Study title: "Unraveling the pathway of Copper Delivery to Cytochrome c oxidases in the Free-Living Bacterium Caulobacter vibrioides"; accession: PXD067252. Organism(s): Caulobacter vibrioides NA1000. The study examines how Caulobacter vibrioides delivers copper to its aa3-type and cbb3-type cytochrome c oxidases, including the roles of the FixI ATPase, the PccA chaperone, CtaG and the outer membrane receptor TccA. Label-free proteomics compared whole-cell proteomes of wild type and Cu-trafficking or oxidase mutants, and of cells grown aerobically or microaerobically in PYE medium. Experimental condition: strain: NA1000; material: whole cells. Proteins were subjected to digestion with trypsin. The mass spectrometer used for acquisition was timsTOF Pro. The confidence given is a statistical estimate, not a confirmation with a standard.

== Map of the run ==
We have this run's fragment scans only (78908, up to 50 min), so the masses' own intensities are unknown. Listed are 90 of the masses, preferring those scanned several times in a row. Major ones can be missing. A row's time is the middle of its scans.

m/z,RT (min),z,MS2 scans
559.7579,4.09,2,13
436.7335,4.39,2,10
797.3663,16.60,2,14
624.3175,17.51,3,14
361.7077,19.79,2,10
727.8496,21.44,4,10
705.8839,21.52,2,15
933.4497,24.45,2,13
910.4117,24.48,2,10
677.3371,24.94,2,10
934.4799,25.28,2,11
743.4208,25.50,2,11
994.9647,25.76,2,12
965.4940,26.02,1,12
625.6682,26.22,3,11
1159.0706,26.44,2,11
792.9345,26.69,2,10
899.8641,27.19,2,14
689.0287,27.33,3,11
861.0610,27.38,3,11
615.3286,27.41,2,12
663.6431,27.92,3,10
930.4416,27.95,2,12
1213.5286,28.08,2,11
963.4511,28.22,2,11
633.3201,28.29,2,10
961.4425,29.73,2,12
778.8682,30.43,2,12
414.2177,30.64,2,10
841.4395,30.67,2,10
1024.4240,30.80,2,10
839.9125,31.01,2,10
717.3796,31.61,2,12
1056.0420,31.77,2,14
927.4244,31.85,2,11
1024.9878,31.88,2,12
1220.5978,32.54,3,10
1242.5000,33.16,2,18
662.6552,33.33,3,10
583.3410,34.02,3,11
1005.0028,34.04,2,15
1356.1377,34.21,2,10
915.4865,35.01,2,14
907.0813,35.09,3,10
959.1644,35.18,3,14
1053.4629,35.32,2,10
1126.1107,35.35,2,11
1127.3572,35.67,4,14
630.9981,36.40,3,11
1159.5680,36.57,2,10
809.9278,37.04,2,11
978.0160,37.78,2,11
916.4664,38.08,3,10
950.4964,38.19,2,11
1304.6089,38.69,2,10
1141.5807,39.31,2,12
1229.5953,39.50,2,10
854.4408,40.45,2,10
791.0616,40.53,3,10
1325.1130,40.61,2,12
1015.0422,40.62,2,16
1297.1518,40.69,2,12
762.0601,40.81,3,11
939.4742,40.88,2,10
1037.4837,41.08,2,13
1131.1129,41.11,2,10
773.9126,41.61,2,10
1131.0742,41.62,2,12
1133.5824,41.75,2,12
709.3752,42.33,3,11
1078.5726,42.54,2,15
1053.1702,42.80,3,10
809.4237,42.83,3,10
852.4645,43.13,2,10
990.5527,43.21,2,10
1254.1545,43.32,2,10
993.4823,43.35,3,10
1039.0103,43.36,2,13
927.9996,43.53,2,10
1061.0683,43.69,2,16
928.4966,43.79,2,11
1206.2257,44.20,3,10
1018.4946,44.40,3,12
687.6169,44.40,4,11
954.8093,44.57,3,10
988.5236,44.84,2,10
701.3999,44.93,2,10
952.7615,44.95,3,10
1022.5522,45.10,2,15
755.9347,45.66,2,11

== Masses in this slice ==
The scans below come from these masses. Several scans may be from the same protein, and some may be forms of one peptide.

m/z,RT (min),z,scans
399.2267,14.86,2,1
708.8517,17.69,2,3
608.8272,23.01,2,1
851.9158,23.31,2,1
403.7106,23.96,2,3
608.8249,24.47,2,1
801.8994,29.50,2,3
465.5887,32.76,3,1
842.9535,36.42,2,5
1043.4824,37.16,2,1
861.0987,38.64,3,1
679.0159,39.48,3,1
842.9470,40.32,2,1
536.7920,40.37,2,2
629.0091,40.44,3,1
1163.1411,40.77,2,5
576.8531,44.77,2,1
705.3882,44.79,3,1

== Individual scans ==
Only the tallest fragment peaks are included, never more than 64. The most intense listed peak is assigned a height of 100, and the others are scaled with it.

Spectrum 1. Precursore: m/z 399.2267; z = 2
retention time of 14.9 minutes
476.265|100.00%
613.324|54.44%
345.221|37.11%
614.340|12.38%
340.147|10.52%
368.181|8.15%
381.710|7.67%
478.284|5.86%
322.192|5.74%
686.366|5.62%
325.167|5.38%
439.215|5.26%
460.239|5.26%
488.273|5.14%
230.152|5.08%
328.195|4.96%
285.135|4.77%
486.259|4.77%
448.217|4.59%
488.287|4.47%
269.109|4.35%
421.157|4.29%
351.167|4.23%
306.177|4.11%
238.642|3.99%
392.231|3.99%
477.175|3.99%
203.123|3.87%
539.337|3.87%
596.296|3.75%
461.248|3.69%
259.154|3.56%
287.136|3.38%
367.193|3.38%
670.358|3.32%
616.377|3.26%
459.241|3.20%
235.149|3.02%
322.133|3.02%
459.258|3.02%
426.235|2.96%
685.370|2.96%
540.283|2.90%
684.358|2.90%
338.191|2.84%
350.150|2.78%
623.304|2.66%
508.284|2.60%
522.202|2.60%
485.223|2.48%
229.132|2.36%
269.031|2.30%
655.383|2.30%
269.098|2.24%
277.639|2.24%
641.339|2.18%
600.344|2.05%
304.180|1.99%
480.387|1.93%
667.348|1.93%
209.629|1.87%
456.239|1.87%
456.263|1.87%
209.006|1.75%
Peak identities:
345.221: y3 +VAR
476.265: y4 +M
613.324: y5 +H
684.358: y6 +A
322.192: b3 +LAH
229.132: y2-NH3
328.195: y3-NH3
459.241: y4-NH3
596.296: y5-NH3
304.180: b3-H2O
269.109: int(HM)
439.215: int(AHMV)
Proposed sequence: LAHMVAR (confidence 0.98)

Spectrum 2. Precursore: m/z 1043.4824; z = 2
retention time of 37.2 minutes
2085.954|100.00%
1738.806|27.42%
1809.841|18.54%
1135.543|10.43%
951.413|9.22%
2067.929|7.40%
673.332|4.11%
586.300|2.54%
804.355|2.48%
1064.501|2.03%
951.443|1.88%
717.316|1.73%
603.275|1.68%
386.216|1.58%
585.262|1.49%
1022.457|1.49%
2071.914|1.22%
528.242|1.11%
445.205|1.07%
Peak identities:
386.216: y4
586.300: y6 +AE
673.332: y7 +S
1064.501: y10 +IDY
1738.806: y17
1809.841: y18 +A
445.205: b4
603.275: b6 +TG
717.316: b7 +N
804.355: b8 +S
951.413: b9 +F
1022.457: b10 +A
1135.543: b11 +I
528.242: b5-H2O
585.262: b6-H2O
2085.954: precursor
Proposed sequence: FEAPTGNSFAIDYSAEGGPR (confidence 0.99)

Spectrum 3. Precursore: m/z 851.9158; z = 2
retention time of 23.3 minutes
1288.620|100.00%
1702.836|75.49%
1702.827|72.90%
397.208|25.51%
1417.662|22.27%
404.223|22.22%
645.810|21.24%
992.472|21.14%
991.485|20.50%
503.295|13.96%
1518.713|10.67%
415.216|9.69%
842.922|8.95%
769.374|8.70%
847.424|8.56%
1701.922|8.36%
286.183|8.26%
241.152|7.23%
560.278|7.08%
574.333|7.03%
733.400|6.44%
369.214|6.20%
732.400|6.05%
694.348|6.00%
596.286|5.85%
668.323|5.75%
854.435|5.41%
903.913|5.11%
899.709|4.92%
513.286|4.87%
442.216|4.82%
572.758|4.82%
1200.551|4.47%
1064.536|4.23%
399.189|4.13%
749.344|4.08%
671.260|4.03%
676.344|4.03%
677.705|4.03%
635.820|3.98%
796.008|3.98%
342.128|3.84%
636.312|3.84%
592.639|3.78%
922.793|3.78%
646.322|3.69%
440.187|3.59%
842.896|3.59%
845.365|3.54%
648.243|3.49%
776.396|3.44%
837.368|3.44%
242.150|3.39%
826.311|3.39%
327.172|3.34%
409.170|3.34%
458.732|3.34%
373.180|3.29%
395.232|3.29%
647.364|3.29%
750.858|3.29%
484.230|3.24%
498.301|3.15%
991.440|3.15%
Peak identities:
404.223: y3 +QTR
503.295: y4 +V
574.333: y5 +A
732.400: y7 +SA
847.424: y8 +D
991.485: y10 +GS
596.286: y12²⁺ +EA
1288.620: y13 +P
1417.662: y14 +E
1518.713: y15 +T
415.216: b4
769.374: b8
1200.551: b13
458.732: y9-H2O²⁺
750.858: y15-H2O²⁺
397.208: b4-H2O
694.348: b7-H2O
842.922: precursor-H2O²⁺
1702.827: precursor
242.150: int(AAV)
Proposed sequence: ALTEPEAGSDSAAVQTR (confidence 0.99)

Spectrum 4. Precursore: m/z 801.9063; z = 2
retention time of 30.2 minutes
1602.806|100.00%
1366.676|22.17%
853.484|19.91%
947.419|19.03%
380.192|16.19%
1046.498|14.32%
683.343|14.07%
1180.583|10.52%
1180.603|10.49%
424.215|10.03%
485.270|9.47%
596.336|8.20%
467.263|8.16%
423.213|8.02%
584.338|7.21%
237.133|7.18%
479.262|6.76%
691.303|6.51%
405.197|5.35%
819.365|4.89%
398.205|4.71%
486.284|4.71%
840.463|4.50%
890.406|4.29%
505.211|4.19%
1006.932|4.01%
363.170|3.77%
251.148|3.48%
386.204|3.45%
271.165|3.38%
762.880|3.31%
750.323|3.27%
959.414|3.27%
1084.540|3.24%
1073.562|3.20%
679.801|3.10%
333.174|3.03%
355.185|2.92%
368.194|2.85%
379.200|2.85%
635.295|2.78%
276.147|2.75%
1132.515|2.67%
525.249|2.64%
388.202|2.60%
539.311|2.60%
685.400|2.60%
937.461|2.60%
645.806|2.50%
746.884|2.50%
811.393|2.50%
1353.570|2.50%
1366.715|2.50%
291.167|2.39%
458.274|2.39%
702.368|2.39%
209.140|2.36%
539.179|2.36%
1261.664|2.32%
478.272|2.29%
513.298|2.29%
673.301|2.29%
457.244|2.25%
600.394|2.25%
Peak identities:
685.400: y7
853.484: y9 +PA
1180.603: y12 +PDD
1366.676: y13 +W
237.133: b2 +HV
423.213: b3 +W
635.295: b5 +PD
750.323: b6 +D
405.197: b3-H2O
209.140: a2
1602.806: precursor
Proposed sequence: HVWPDDPAAAAPVTR (confidence 0.90)

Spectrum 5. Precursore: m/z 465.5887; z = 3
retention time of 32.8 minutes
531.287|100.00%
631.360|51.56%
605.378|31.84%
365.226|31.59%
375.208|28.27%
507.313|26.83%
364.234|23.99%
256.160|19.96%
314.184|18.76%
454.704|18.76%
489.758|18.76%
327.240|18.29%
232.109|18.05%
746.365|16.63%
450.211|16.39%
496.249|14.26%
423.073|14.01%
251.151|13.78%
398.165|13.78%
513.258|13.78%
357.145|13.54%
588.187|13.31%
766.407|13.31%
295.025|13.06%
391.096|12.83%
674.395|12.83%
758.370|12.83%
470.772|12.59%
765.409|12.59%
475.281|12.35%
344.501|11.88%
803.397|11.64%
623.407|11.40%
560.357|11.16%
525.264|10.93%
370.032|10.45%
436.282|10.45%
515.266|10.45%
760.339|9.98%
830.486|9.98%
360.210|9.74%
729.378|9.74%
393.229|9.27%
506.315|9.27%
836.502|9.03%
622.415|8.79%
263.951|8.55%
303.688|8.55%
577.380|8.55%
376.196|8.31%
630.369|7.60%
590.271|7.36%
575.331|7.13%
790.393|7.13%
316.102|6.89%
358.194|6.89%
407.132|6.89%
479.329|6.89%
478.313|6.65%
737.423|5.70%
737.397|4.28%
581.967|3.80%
Peak identities:
531.287: y5
630.369: y6 +V
790.393: y7 +C[Carbamidomethyl]
251.151: b2 +LH
364.234: b3 +I
506.315: b5 +AA
605.378: b6 +V
765.409: b7 +C[Carbamidomethyl]
478.313: a5
577.380: a6
393.229: int(HIAA)
Proposed sequence: LHIAAVC[Carbamidomethyl]VGVAER (confidence 0.99)

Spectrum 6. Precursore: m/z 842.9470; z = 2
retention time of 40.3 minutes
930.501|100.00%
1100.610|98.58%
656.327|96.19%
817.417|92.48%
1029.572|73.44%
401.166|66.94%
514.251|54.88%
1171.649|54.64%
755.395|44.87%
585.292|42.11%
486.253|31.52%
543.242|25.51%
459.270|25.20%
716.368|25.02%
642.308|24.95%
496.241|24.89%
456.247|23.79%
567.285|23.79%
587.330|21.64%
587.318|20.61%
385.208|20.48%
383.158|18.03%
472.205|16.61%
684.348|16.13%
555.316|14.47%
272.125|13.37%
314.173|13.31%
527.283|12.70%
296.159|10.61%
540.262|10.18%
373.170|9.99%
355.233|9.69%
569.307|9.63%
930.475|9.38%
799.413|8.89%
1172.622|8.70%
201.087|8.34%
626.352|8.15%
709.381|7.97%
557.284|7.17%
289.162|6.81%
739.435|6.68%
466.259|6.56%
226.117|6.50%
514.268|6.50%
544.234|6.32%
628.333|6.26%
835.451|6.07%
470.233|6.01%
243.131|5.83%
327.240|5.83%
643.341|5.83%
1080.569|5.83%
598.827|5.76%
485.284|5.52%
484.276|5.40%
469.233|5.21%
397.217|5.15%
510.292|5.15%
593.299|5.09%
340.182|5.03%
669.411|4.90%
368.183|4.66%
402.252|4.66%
Peak identities:
289.162: y3 +GGR
402.252: y4 +L
459.270: y5 +G
587.330: y6 +Q
716.368: y7 +E
817.417: y8 +T
930.501: y9 +L
1029.572: y10 +V
1100.610: y11 +A
1171.649: y12 +A
201.087: b2 +EA
272.125: b3 +A
401.166: b4 +E
514.251: b5 +I
585.292: b6 +A
656.327: b7 +A
755.395: b8 +V
799.413: y8-H2O
383.158: b4-H2O
496.241: b5-H2O
567.285: b6-H2O
1080.569: b11-H2O
373.170: a4
628.333: a7
296.159: int(AEI-H2O)
314.173: int(AEI)
355.233: int(IAAV)
385.208: int(AAEI)
Proposed sequence: EAAEIAAVLTEQGLGGR (confidence 0.99)

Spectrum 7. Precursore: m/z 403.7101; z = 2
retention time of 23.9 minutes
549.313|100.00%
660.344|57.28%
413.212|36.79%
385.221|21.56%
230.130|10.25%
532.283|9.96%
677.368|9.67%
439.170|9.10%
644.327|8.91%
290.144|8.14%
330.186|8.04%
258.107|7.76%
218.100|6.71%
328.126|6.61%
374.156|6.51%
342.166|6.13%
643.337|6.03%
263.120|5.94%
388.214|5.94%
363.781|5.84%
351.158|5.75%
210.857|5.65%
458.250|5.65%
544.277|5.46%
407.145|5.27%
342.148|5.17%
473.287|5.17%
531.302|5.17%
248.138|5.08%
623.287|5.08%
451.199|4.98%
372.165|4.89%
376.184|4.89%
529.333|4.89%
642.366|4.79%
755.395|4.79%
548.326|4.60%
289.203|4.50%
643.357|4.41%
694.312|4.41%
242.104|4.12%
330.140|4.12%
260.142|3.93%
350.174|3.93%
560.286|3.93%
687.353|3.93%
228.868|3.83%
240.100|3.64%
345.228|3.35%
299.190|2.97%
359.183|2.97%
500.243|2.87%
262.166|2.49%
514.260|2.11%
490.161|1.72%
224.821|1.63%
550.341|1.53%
Peak identities: no assignments
Proposed sequence: not identified

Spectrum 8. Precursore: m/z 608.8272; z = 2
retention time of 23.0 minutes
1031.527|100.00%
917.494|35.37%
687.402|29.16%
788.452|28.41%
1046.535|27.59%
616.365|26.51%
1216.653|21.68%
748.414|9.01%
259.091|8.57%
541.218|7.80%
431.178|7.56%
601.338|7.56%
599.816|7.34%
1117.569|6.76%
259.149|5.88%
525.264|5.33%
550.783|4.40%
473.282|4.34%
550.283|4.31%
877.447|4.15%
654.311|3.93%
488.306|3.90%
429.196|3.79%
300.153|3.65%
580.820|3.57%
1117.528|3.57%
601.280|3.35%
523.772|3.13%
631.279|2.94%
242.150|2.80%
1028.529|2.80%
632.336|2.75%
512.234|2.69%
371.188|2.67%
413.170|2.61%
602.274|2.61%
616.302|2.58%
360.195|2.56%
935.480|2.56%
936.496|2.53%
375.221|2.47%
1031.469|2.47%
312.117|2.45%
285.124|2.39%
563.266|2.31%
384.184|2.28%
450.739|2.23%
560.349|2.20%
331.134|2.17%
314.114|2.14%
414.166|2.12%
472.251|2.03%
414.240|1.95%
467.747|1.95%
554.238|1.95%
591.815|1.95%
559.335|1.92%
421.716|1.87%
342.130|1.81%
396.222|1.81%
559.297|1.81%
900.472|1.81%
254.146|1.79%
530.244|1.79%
Peak identities:
360.195: y4
473.282: y5 +L
601.338: y6 +Q
748.414: y7 +F
877.447: y8 +E
467.747: y9²⁺ +G
1031.527: y10 +P
616.302: b6
599.816: precursor-H2O²⁺
242.150: int(LAG)
Proposed sequence: GKPGEFQLAGGR (confidence 0.99)

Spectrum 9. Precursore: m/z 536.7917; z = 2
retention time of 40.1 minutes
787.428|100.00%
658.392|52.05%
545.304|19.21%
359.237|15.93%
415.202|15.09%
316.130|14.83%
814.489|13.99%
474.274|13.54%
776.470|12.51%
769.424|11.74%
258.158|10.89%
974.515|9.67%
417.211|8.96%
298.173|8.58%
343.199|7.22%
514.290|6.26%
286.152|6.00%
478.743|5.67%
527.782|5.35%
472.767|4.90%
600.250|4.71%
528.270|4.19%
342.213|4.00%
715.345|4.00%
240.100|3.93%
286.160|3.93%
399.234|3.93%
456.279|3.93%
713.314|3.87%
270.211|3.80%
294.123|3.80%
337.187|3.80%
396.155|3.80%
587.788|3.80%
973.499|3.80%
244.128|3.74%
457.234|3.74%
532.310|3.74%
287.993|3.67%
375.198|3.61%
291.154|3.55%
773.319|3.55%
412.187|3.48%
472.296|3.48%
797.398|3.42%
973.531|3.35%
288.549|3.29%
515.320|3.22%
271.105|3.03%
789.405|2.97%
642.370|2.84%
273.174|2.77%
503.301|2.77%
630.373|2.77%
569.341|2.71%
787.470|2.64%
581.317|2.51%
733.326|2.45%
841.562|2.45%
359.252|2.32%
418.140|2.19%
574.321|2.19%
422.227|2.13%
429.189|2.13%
Peak identities:
359.237: y3 +LAR
474.274: y4 +D
545.304: y5 +A
658.392: y6 +L
787.428: y7 +E
973.499: y8 +W
286.152: b2 +VW
415.202: b3 +E
342.213: y3-NH3
457.234: y4-NH3
769.424: y7-H2O
478.743: y8-NH3²⁺
581.317: b5-H2O
258.158: a2
527.782: precursor-H2O²⁺
528.270: precursor-NH3²⁺
316.130: int(WE)
Proposed sequence: VWELADLAR (confidence 0.99)

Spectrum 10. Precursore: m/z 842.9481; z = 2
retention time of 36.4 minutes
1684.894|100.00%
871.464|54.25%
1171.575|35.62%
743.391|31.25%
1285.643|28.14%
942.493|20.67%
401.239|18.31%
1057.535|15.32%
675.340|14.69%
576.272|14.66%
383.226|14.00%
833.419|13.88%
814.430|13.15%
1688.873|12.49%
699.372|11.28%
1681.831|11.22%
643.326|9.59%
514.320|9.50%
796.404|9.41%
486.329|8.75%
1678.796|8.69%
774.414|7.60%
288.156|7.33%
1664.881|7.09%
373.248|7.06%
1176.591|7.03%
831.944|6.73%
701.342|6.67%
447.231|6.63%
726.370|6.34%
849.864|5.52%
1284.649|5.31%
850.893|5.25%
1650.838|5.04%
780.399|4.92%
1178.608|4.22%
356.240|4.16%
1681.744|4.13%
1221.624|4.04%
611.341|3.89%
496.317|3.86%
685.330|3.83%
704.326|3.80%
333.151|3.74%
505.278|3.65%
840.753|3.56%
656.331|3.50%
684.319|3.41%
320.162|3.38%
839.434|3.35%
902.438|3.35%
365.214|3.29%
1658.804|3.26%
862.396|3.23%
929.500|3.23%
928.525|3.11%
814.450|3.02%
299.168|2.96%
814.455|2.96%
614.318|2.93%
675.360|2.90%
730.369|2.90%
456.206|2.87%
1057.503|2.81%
Peak identities:
447.231: y4
576.272: y5 +E
675.340: y6 +V
774.414: y7 +V
871.464: y8 +P
942.493: y9 +A
1057.535: y10 +D
1171.575: y11 +N
1284.649: y12 +L
699.372: y13²⁺ +L
288.156: b3 +ISS
401.239: b4 +L
514.320: b5 +L
743.391: b7 +ND
814.430: b8 +A
383.226: b4-H2O
496.317: b5-H2O
611.341: b6-NH3
726.370: b7-NH3
1221.624: b12-NH3
486.329: a5
1684.894: precursor
Proposed sequence: ISSLLNDAPVVESQGR (confidence 0.99)

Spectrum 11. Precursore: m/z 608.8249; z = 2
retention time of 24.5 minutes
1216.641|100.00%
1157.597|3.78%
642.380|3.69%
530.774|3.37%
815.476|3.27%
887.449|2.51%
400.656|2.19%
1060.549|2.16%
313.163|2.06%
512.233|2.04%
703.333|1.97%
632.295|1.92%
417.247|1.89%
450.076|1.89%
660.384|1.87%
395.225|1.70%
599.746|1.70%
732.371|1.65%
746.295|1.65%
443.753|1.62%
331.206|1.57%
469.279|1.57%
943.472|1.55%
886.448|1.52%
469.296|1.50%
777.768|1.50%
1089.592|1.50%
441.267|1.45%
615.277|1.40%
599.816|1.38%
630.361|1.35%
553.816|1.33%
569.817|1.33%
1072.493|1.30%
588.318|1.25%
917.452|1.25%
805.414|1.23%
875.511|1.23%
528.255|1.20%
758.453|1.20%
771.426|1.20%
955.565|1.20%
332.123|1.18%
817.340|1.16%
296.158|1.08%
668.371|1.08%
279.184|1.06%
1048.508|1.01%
Peak identities:
331.206: y3 +GVR
632.295: y6 +GED
703.333: y7 +A
1060.549: y10 +PFL
530.774: y10²⁺
642.380: b6
771.426: b7 +E
886.448: b8 +D
943.472: b9 +G
615.277: y6-NH3
599.816: precursor-H2O²⁺
Proposed sequence: RPFLAGEDGVR (confidence 0.90)

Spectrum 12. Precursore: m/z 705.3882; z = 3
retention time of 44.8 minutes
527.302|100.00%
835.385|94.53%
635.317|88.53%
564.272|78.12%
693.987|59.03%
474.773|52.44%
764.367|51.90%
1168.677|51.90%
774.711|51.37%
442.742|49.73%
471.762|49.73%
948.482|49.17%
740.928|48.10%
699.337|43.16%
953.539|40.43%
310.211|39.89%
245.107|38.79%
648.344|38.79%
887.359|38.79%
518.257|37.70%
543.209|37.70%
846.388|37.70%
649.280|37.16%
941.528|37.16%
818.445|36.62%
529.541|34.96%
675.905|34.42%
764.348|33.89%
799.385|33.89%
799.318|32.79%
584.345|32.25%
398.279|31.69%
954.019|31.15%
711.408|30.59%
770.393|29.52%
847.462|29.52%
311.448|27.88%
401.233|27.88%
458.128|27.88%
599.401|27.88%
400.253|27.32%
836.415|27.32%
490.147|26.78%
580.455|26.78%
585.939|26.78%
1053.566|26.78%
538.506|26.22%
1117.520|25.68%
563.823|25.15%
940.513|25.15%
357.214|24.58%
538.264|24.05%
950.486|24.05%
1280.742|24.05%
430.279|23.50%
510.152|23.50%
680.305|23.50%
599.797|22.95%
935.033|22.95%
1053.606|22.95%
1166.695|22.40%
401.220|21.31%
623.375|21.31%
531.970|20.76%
Peak identities:
401.220: y3 +PER
564.272: y4 +Y
635.317: y5 +A
764.348: y6 +E
835.385: y7 +A
948.482: y8 +L
770.393: b8
940.513: b10 +IG
1053.606: b11 +L
527.302: b11²⁺
1166.695: b12 +L
675.905: b14²⁺ +LA
623.375: int(PLEIGL)
Proposed sequence: SSGAKPLEIGLLLAEAYPER (confidence 0.90)

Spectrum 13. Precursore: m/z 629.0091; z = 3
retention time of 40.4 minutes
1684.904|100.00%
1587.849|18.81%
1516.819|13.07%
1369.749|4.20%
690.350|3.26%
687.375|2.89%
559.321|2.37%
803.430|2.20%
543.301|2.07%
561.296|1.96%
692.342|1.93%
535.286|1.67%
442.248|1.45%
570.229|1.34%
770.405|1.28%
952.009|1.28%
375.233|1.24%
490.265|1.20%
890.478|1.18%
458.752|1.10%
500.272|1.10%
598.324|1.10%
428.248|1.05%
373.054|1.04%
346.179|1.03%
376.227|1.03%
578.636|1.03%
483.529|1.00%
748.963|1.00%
Peak identities:
375.233: y3 +LSR
490.265: y4 +D
561.296: y5 +A
690.350: y6 +E
803.430: y7 +L
458.752: y8²⁺ +I
1369.749: y12
1516.819: y13 +F
1587.849: y14 +A
1684.904: y15 +P
890.478: y16-H2O²⁺
Proposed sequence: SLPAFARPEILEADLSR (confidence 0.99)

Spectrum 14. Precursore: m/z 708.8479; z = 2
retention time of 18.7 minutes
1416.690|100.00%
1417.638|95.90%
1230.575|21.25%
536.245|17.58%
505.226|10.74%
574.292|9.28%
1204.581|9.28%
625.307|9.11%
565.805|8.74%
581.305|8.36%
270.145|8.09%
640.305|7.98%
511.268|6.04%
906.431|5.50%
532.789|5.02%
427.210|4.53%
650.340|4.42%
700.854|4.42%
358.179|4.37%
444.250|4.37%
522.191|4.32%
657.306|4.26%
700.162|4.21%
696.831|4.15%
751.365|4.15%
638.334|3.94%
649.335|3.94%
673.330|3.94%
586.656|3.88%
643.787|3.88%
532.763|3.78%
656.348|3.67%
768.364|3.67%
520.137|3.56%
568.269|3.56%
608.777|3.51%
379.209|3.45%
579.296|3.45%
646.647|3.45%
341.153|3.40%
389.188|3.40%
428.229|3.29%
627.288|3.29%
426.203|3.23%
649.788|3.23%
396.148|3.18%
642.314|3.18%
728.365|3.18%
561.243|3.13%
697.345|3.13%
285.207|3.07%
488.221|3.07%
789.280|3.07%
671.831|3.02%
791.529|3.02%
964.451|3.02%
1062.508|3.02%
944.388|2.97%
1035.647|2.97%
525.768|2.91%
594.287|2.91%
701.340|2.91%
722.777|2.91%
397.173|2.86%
Peak identities:
511.268: y6
640.305: y7 +E
768.364: y8 +Q
673.330: y13²⁺
270.145: b3 +APT
536.245: b5 +HE
649.335: b6 +I
906.431: b8 +QE
1062.508: b10 +GV
1204.581: b12 +AA
1230.575: y12-H2O
389.188: b4-H2O
594.287: b12-NH3²⁺
1416.690: precursor
Proposed sequence: APTHEIQEGVAAGH (confidence 0.99)

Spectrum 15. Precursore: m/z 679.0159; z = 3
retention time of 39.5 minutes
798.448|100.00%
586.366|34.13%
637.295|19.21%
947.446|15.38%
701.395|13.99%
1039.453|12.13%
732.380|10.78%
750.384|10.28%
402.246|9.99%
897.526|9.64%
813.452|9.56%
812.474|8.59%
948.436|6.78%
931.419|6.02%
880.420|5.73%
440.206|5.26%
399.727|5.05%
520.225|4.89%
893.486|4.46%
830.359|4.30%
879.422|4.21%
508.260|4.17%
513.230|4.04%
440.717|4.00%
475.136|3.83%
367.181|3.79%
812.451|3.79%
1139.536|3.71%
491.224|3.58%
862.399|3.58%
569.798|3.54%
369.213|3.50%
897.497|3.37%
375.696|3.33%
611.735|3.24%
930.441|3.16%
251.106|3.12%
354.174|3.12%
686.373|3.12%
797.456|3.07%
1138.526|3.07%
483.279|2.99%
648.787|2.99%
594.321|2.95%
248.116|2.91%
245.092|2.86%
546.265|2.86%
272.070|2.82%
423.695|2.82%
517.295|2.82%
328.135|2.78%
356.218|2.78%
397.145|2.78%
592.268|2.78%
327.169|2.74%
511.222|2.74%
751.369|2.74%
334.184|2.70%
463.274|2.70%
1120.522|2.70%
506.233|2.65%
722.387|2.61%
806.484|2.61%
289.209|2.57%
Peak identities:
402.246: y4
586.366: y6 +LA
701.395: y7 +D
798.448: y8 +P
399.727: y8²⁺
897.526: y9 +V
508.260: b4
637.295: b5 +E
750.384: b6 +I
375.696: b6²⁺
879.422: b7 +E
440.206: b7²⁺
1039.453: b8 +C[Carbamidomethyl]
520.225: b8²⁺
1138.526: b9 +V
569.798: y11-H2O²⁺
248.116: b2-H2O
491.224: b4-NH3
732.380: b6-H2O
367.181: b6-NH3²⁺
862.399: b7-NH3
511.222: b8-H2O²⁺
1120.522: b9-H2O
722.387: a6
1139.536: b9 isotope
Proposed sequence: QHIEEIEC[Carbamidomethyl]VVPDLAGVAR (confidence 0.99)

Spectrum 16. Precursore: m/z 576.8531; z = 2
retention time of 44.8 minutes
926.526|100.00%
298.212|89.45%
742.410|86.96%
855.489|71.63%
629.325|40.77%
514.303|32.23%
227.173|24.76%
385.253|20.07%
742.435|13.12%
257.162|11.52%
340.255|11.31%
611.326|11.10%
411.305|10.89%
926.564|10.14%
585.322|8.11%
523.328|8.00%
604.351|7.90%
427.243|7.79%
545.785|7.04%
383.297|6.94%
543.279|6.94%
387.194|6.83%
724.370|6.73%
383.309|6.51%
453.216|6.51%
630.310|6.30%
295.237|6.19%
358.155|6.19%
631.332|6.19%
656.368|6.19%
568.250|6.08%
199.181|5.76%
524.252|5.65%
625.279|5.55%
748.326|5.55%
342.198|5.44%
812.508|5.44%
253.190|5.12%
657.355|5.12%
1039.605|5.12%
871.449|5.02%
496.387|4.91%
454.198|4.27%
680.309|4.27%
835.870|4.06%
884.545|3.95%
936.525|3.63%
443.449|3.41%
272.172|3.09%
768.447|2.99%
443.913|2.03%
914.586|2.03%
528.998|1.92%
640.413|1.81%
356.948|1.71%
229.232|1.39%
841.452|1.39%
Peak identities:
272.172: y2 +PR
385.253: y3 +L
514.303: y4 +E
629.325: y5 +D
742.410: y6 +L
855.489: y7 +I
926.526: y8 +A
1039.605: y9 +L
227.173: b2 +LL
298.212: b3 +A
768.447: b7
199.181: a2
Proposed sequence: LLAILDELPR (confidence 0.99)

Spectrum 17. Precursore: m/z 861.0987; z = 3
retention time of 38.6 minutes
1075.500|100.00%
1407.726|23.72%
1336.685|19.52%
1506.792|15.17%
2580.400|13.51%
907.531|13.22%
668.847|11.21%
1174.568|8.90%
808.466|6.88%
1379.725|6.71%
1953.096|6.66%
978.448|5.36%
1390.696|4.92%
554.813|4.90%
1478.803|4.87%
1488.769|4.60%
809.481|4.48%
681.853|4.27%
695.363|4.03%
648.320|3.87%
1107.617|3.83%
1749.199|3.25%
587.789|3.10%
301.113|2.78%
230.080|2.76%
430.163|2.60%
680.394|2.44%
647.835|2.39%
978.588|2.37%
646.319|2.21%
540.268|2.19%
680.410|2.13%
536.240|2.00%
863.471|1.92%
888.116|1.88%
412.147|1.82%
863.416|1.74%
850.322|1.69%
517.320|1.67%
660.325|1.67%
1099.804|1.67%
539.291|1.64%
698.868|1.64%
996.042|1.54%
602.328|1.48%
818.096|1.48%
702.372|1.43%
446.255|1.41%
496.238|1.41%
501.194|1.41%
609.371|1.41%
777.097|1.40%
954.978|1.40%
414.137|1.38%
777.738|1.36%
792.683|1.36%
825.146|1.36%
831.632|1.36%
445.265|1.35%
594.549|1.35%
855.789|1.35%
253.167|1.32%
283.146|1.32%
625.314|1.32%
Peak identities:
536.240: y4
863.416: y7 +DVI
978.448: y8 +D
1075.500: y9 +P
1174.568: y10 +V
587.789: y10²⁺
609.371: b5
680.410: b6 +A
808.466: b7 +Q
907.531: b8 +V
1107.617: b10 +AE
1336.685: b12 +ND
668.847: b12²⁺
1407.726: b13 +A
1506.792: b14 +V
253.167: b2-NH3
445.265: b8-H2O²⁺
602.328: b11-H2O²⁺
1390.696: b13-NH3
695.363: b13-H2O²⁺
1488.769: b14-H2O
1379.725: a13
1478.803: a14
230.080: int(ND)
301.113: int(NDA)
540.268: int(PDDVI)
Proposed sequence: LRPIEAQVAENDAVPDDVIEEMK (confidence 0.95)

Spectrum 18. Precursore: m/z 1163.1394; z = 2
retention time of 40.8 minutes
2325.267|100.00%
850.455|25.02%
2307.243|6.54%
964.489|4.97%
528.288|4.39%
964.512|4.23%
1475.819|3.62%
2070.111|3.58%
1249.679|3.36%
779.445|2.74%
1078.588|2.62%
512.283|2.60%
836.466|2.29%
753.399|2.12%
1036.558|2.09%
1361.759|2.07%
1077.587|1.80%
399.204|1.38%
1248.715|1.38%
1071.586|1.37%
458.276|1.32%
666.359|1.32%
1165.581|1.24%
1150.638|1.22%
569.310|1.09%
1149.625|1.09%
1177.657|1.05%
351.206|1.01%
Peak identities:
528.288: y5
753.399: y8 +PGA
850.455: y9 +P
964.489: y10 +N
1077.587: y11 +L
2070.111: y22
512.283: b6
569.310: b7 +G
666.359: b8 +P
779.445: b9 +L
836.466: b10 +G
1036.558: b12 +EA
1149.625: b13 +L
1248.715: b14 +V
1361.759: b15 +L
1475.819: b16 +N
2325.267: precursor
1150.638: b13 isotope
Proposed sequence: IAAGQAGPLGEALVLNPPGAGPQAR (confidence 0.99)

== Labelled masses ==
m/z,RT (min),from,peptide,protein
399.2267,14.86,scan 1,LAHMVAR,ATP-dependent helicase hrpB (A0A0H3C8Z1)
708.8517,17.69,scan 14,APTHEIQEGVAAGH,"Transporter, major facilitator superfamily (A0A0H3C7F8)"
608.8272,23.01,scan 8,GKPGEFQLAGGR,ATP-dependent helicase hrpB (A0A0H3C8Z1)
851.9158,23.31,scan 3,ALTEPEAGSDSAAVQTR,"Acyl-CoA dehydrogenase, short-chain specific (A0A0H3C4N6)"
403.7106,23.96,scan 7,unknown,-
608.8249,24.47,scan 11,RPFLAGEDGVR,Toxin protein module HipA (A0A0H3C5Z1)
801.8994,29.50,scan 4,HVWPDDPAAAAPVTR,ATP-dependent helicase hrpB (A0A0H3C8Z1)
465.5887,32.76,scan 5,LHIAAVC[Carbamidomethyl]VGVAER,"Acyl-CoA dehydrogenase, short-chain specific (A0A0H3C4N6)"
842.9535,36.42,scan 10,ISSLLNDAPVVESQGR,ATP-dependent helicase hrpB (A0A0H3C8Z1)
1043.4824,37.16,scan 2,FEAPTGNSFAIDYSAEGGPR,ATP-dependent helicase hrpB (A0A0H3C8Z1)
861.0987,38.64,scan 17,LRPIEAQVAENDAVPDDVIEEMK,"Acyl-CoA dehydrogenase, short-chain specific (A0A0H3C4N6)"
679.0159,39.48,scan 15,QHIEEIEC[Carbamidomethyl]VVPDLAGVAR,glnA2
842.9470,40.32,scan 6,EAAEIAAVLTEQGLGGR,ATP-dependent helicase hrpB (A0A0H3C8Z1)
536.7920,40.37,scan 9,VWELADLAR,Cysteine desulfhydrase/selenocysteine lyase (A0A0H3CDL2)
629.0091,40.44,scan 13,SLPAFARPEILEADLSR,ATP-dependent helicase hrpB (A0A0H3C8Z1)
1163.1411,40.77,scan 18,IAAGQAGPLGEALVLNPPGAGPQAR,Cysteine desulfhydrase/selenocysteine lyase (A0A0H3CDL2)
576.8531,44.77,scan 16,LLAILDELPR,Toxin protein module HipA (A0A0H3C5Z1)
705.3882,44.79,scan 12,SSGAKPLEIGLLLAEAYPER,ATP-dependent helicase hrpB (A0A0H3C8Z1)

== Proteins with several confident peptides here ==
- Scans 1, 2, 4, 6, 8, 10, 12 and 13: 8 peptides of ATP-dependent helicase hrpB (CCNA_01243, A0A0H3C8Z1). These scans cover residues 173-188, 353-369, 431-437, 446-462, 498-517, 523-534, 720-739 and 803-817 of its 823 residues.
- Scans 3, 5 and 17: 3 peptides of Acyl-CoA dehydrogenase, short-chain specific (CCNA_00436, A0A0H3C4N6). These scans cover residues 23-45, 123-139 and 244-256 of its 382 residues.
- Scans 9 and 18: 2 peptides of Cysteine desulfhydrase/selenocysteine lyase (CCNA_02979, A0A0H3CDL2). These scans cover residues 179-187 and 317-341 of its 394 residues.
- Scans 11 and 16: 2 peptides of Toxin protein module HipA (CCNA_00482, A0A0H3C5Z1). These scans cover residues 129-149 of its 423 residues.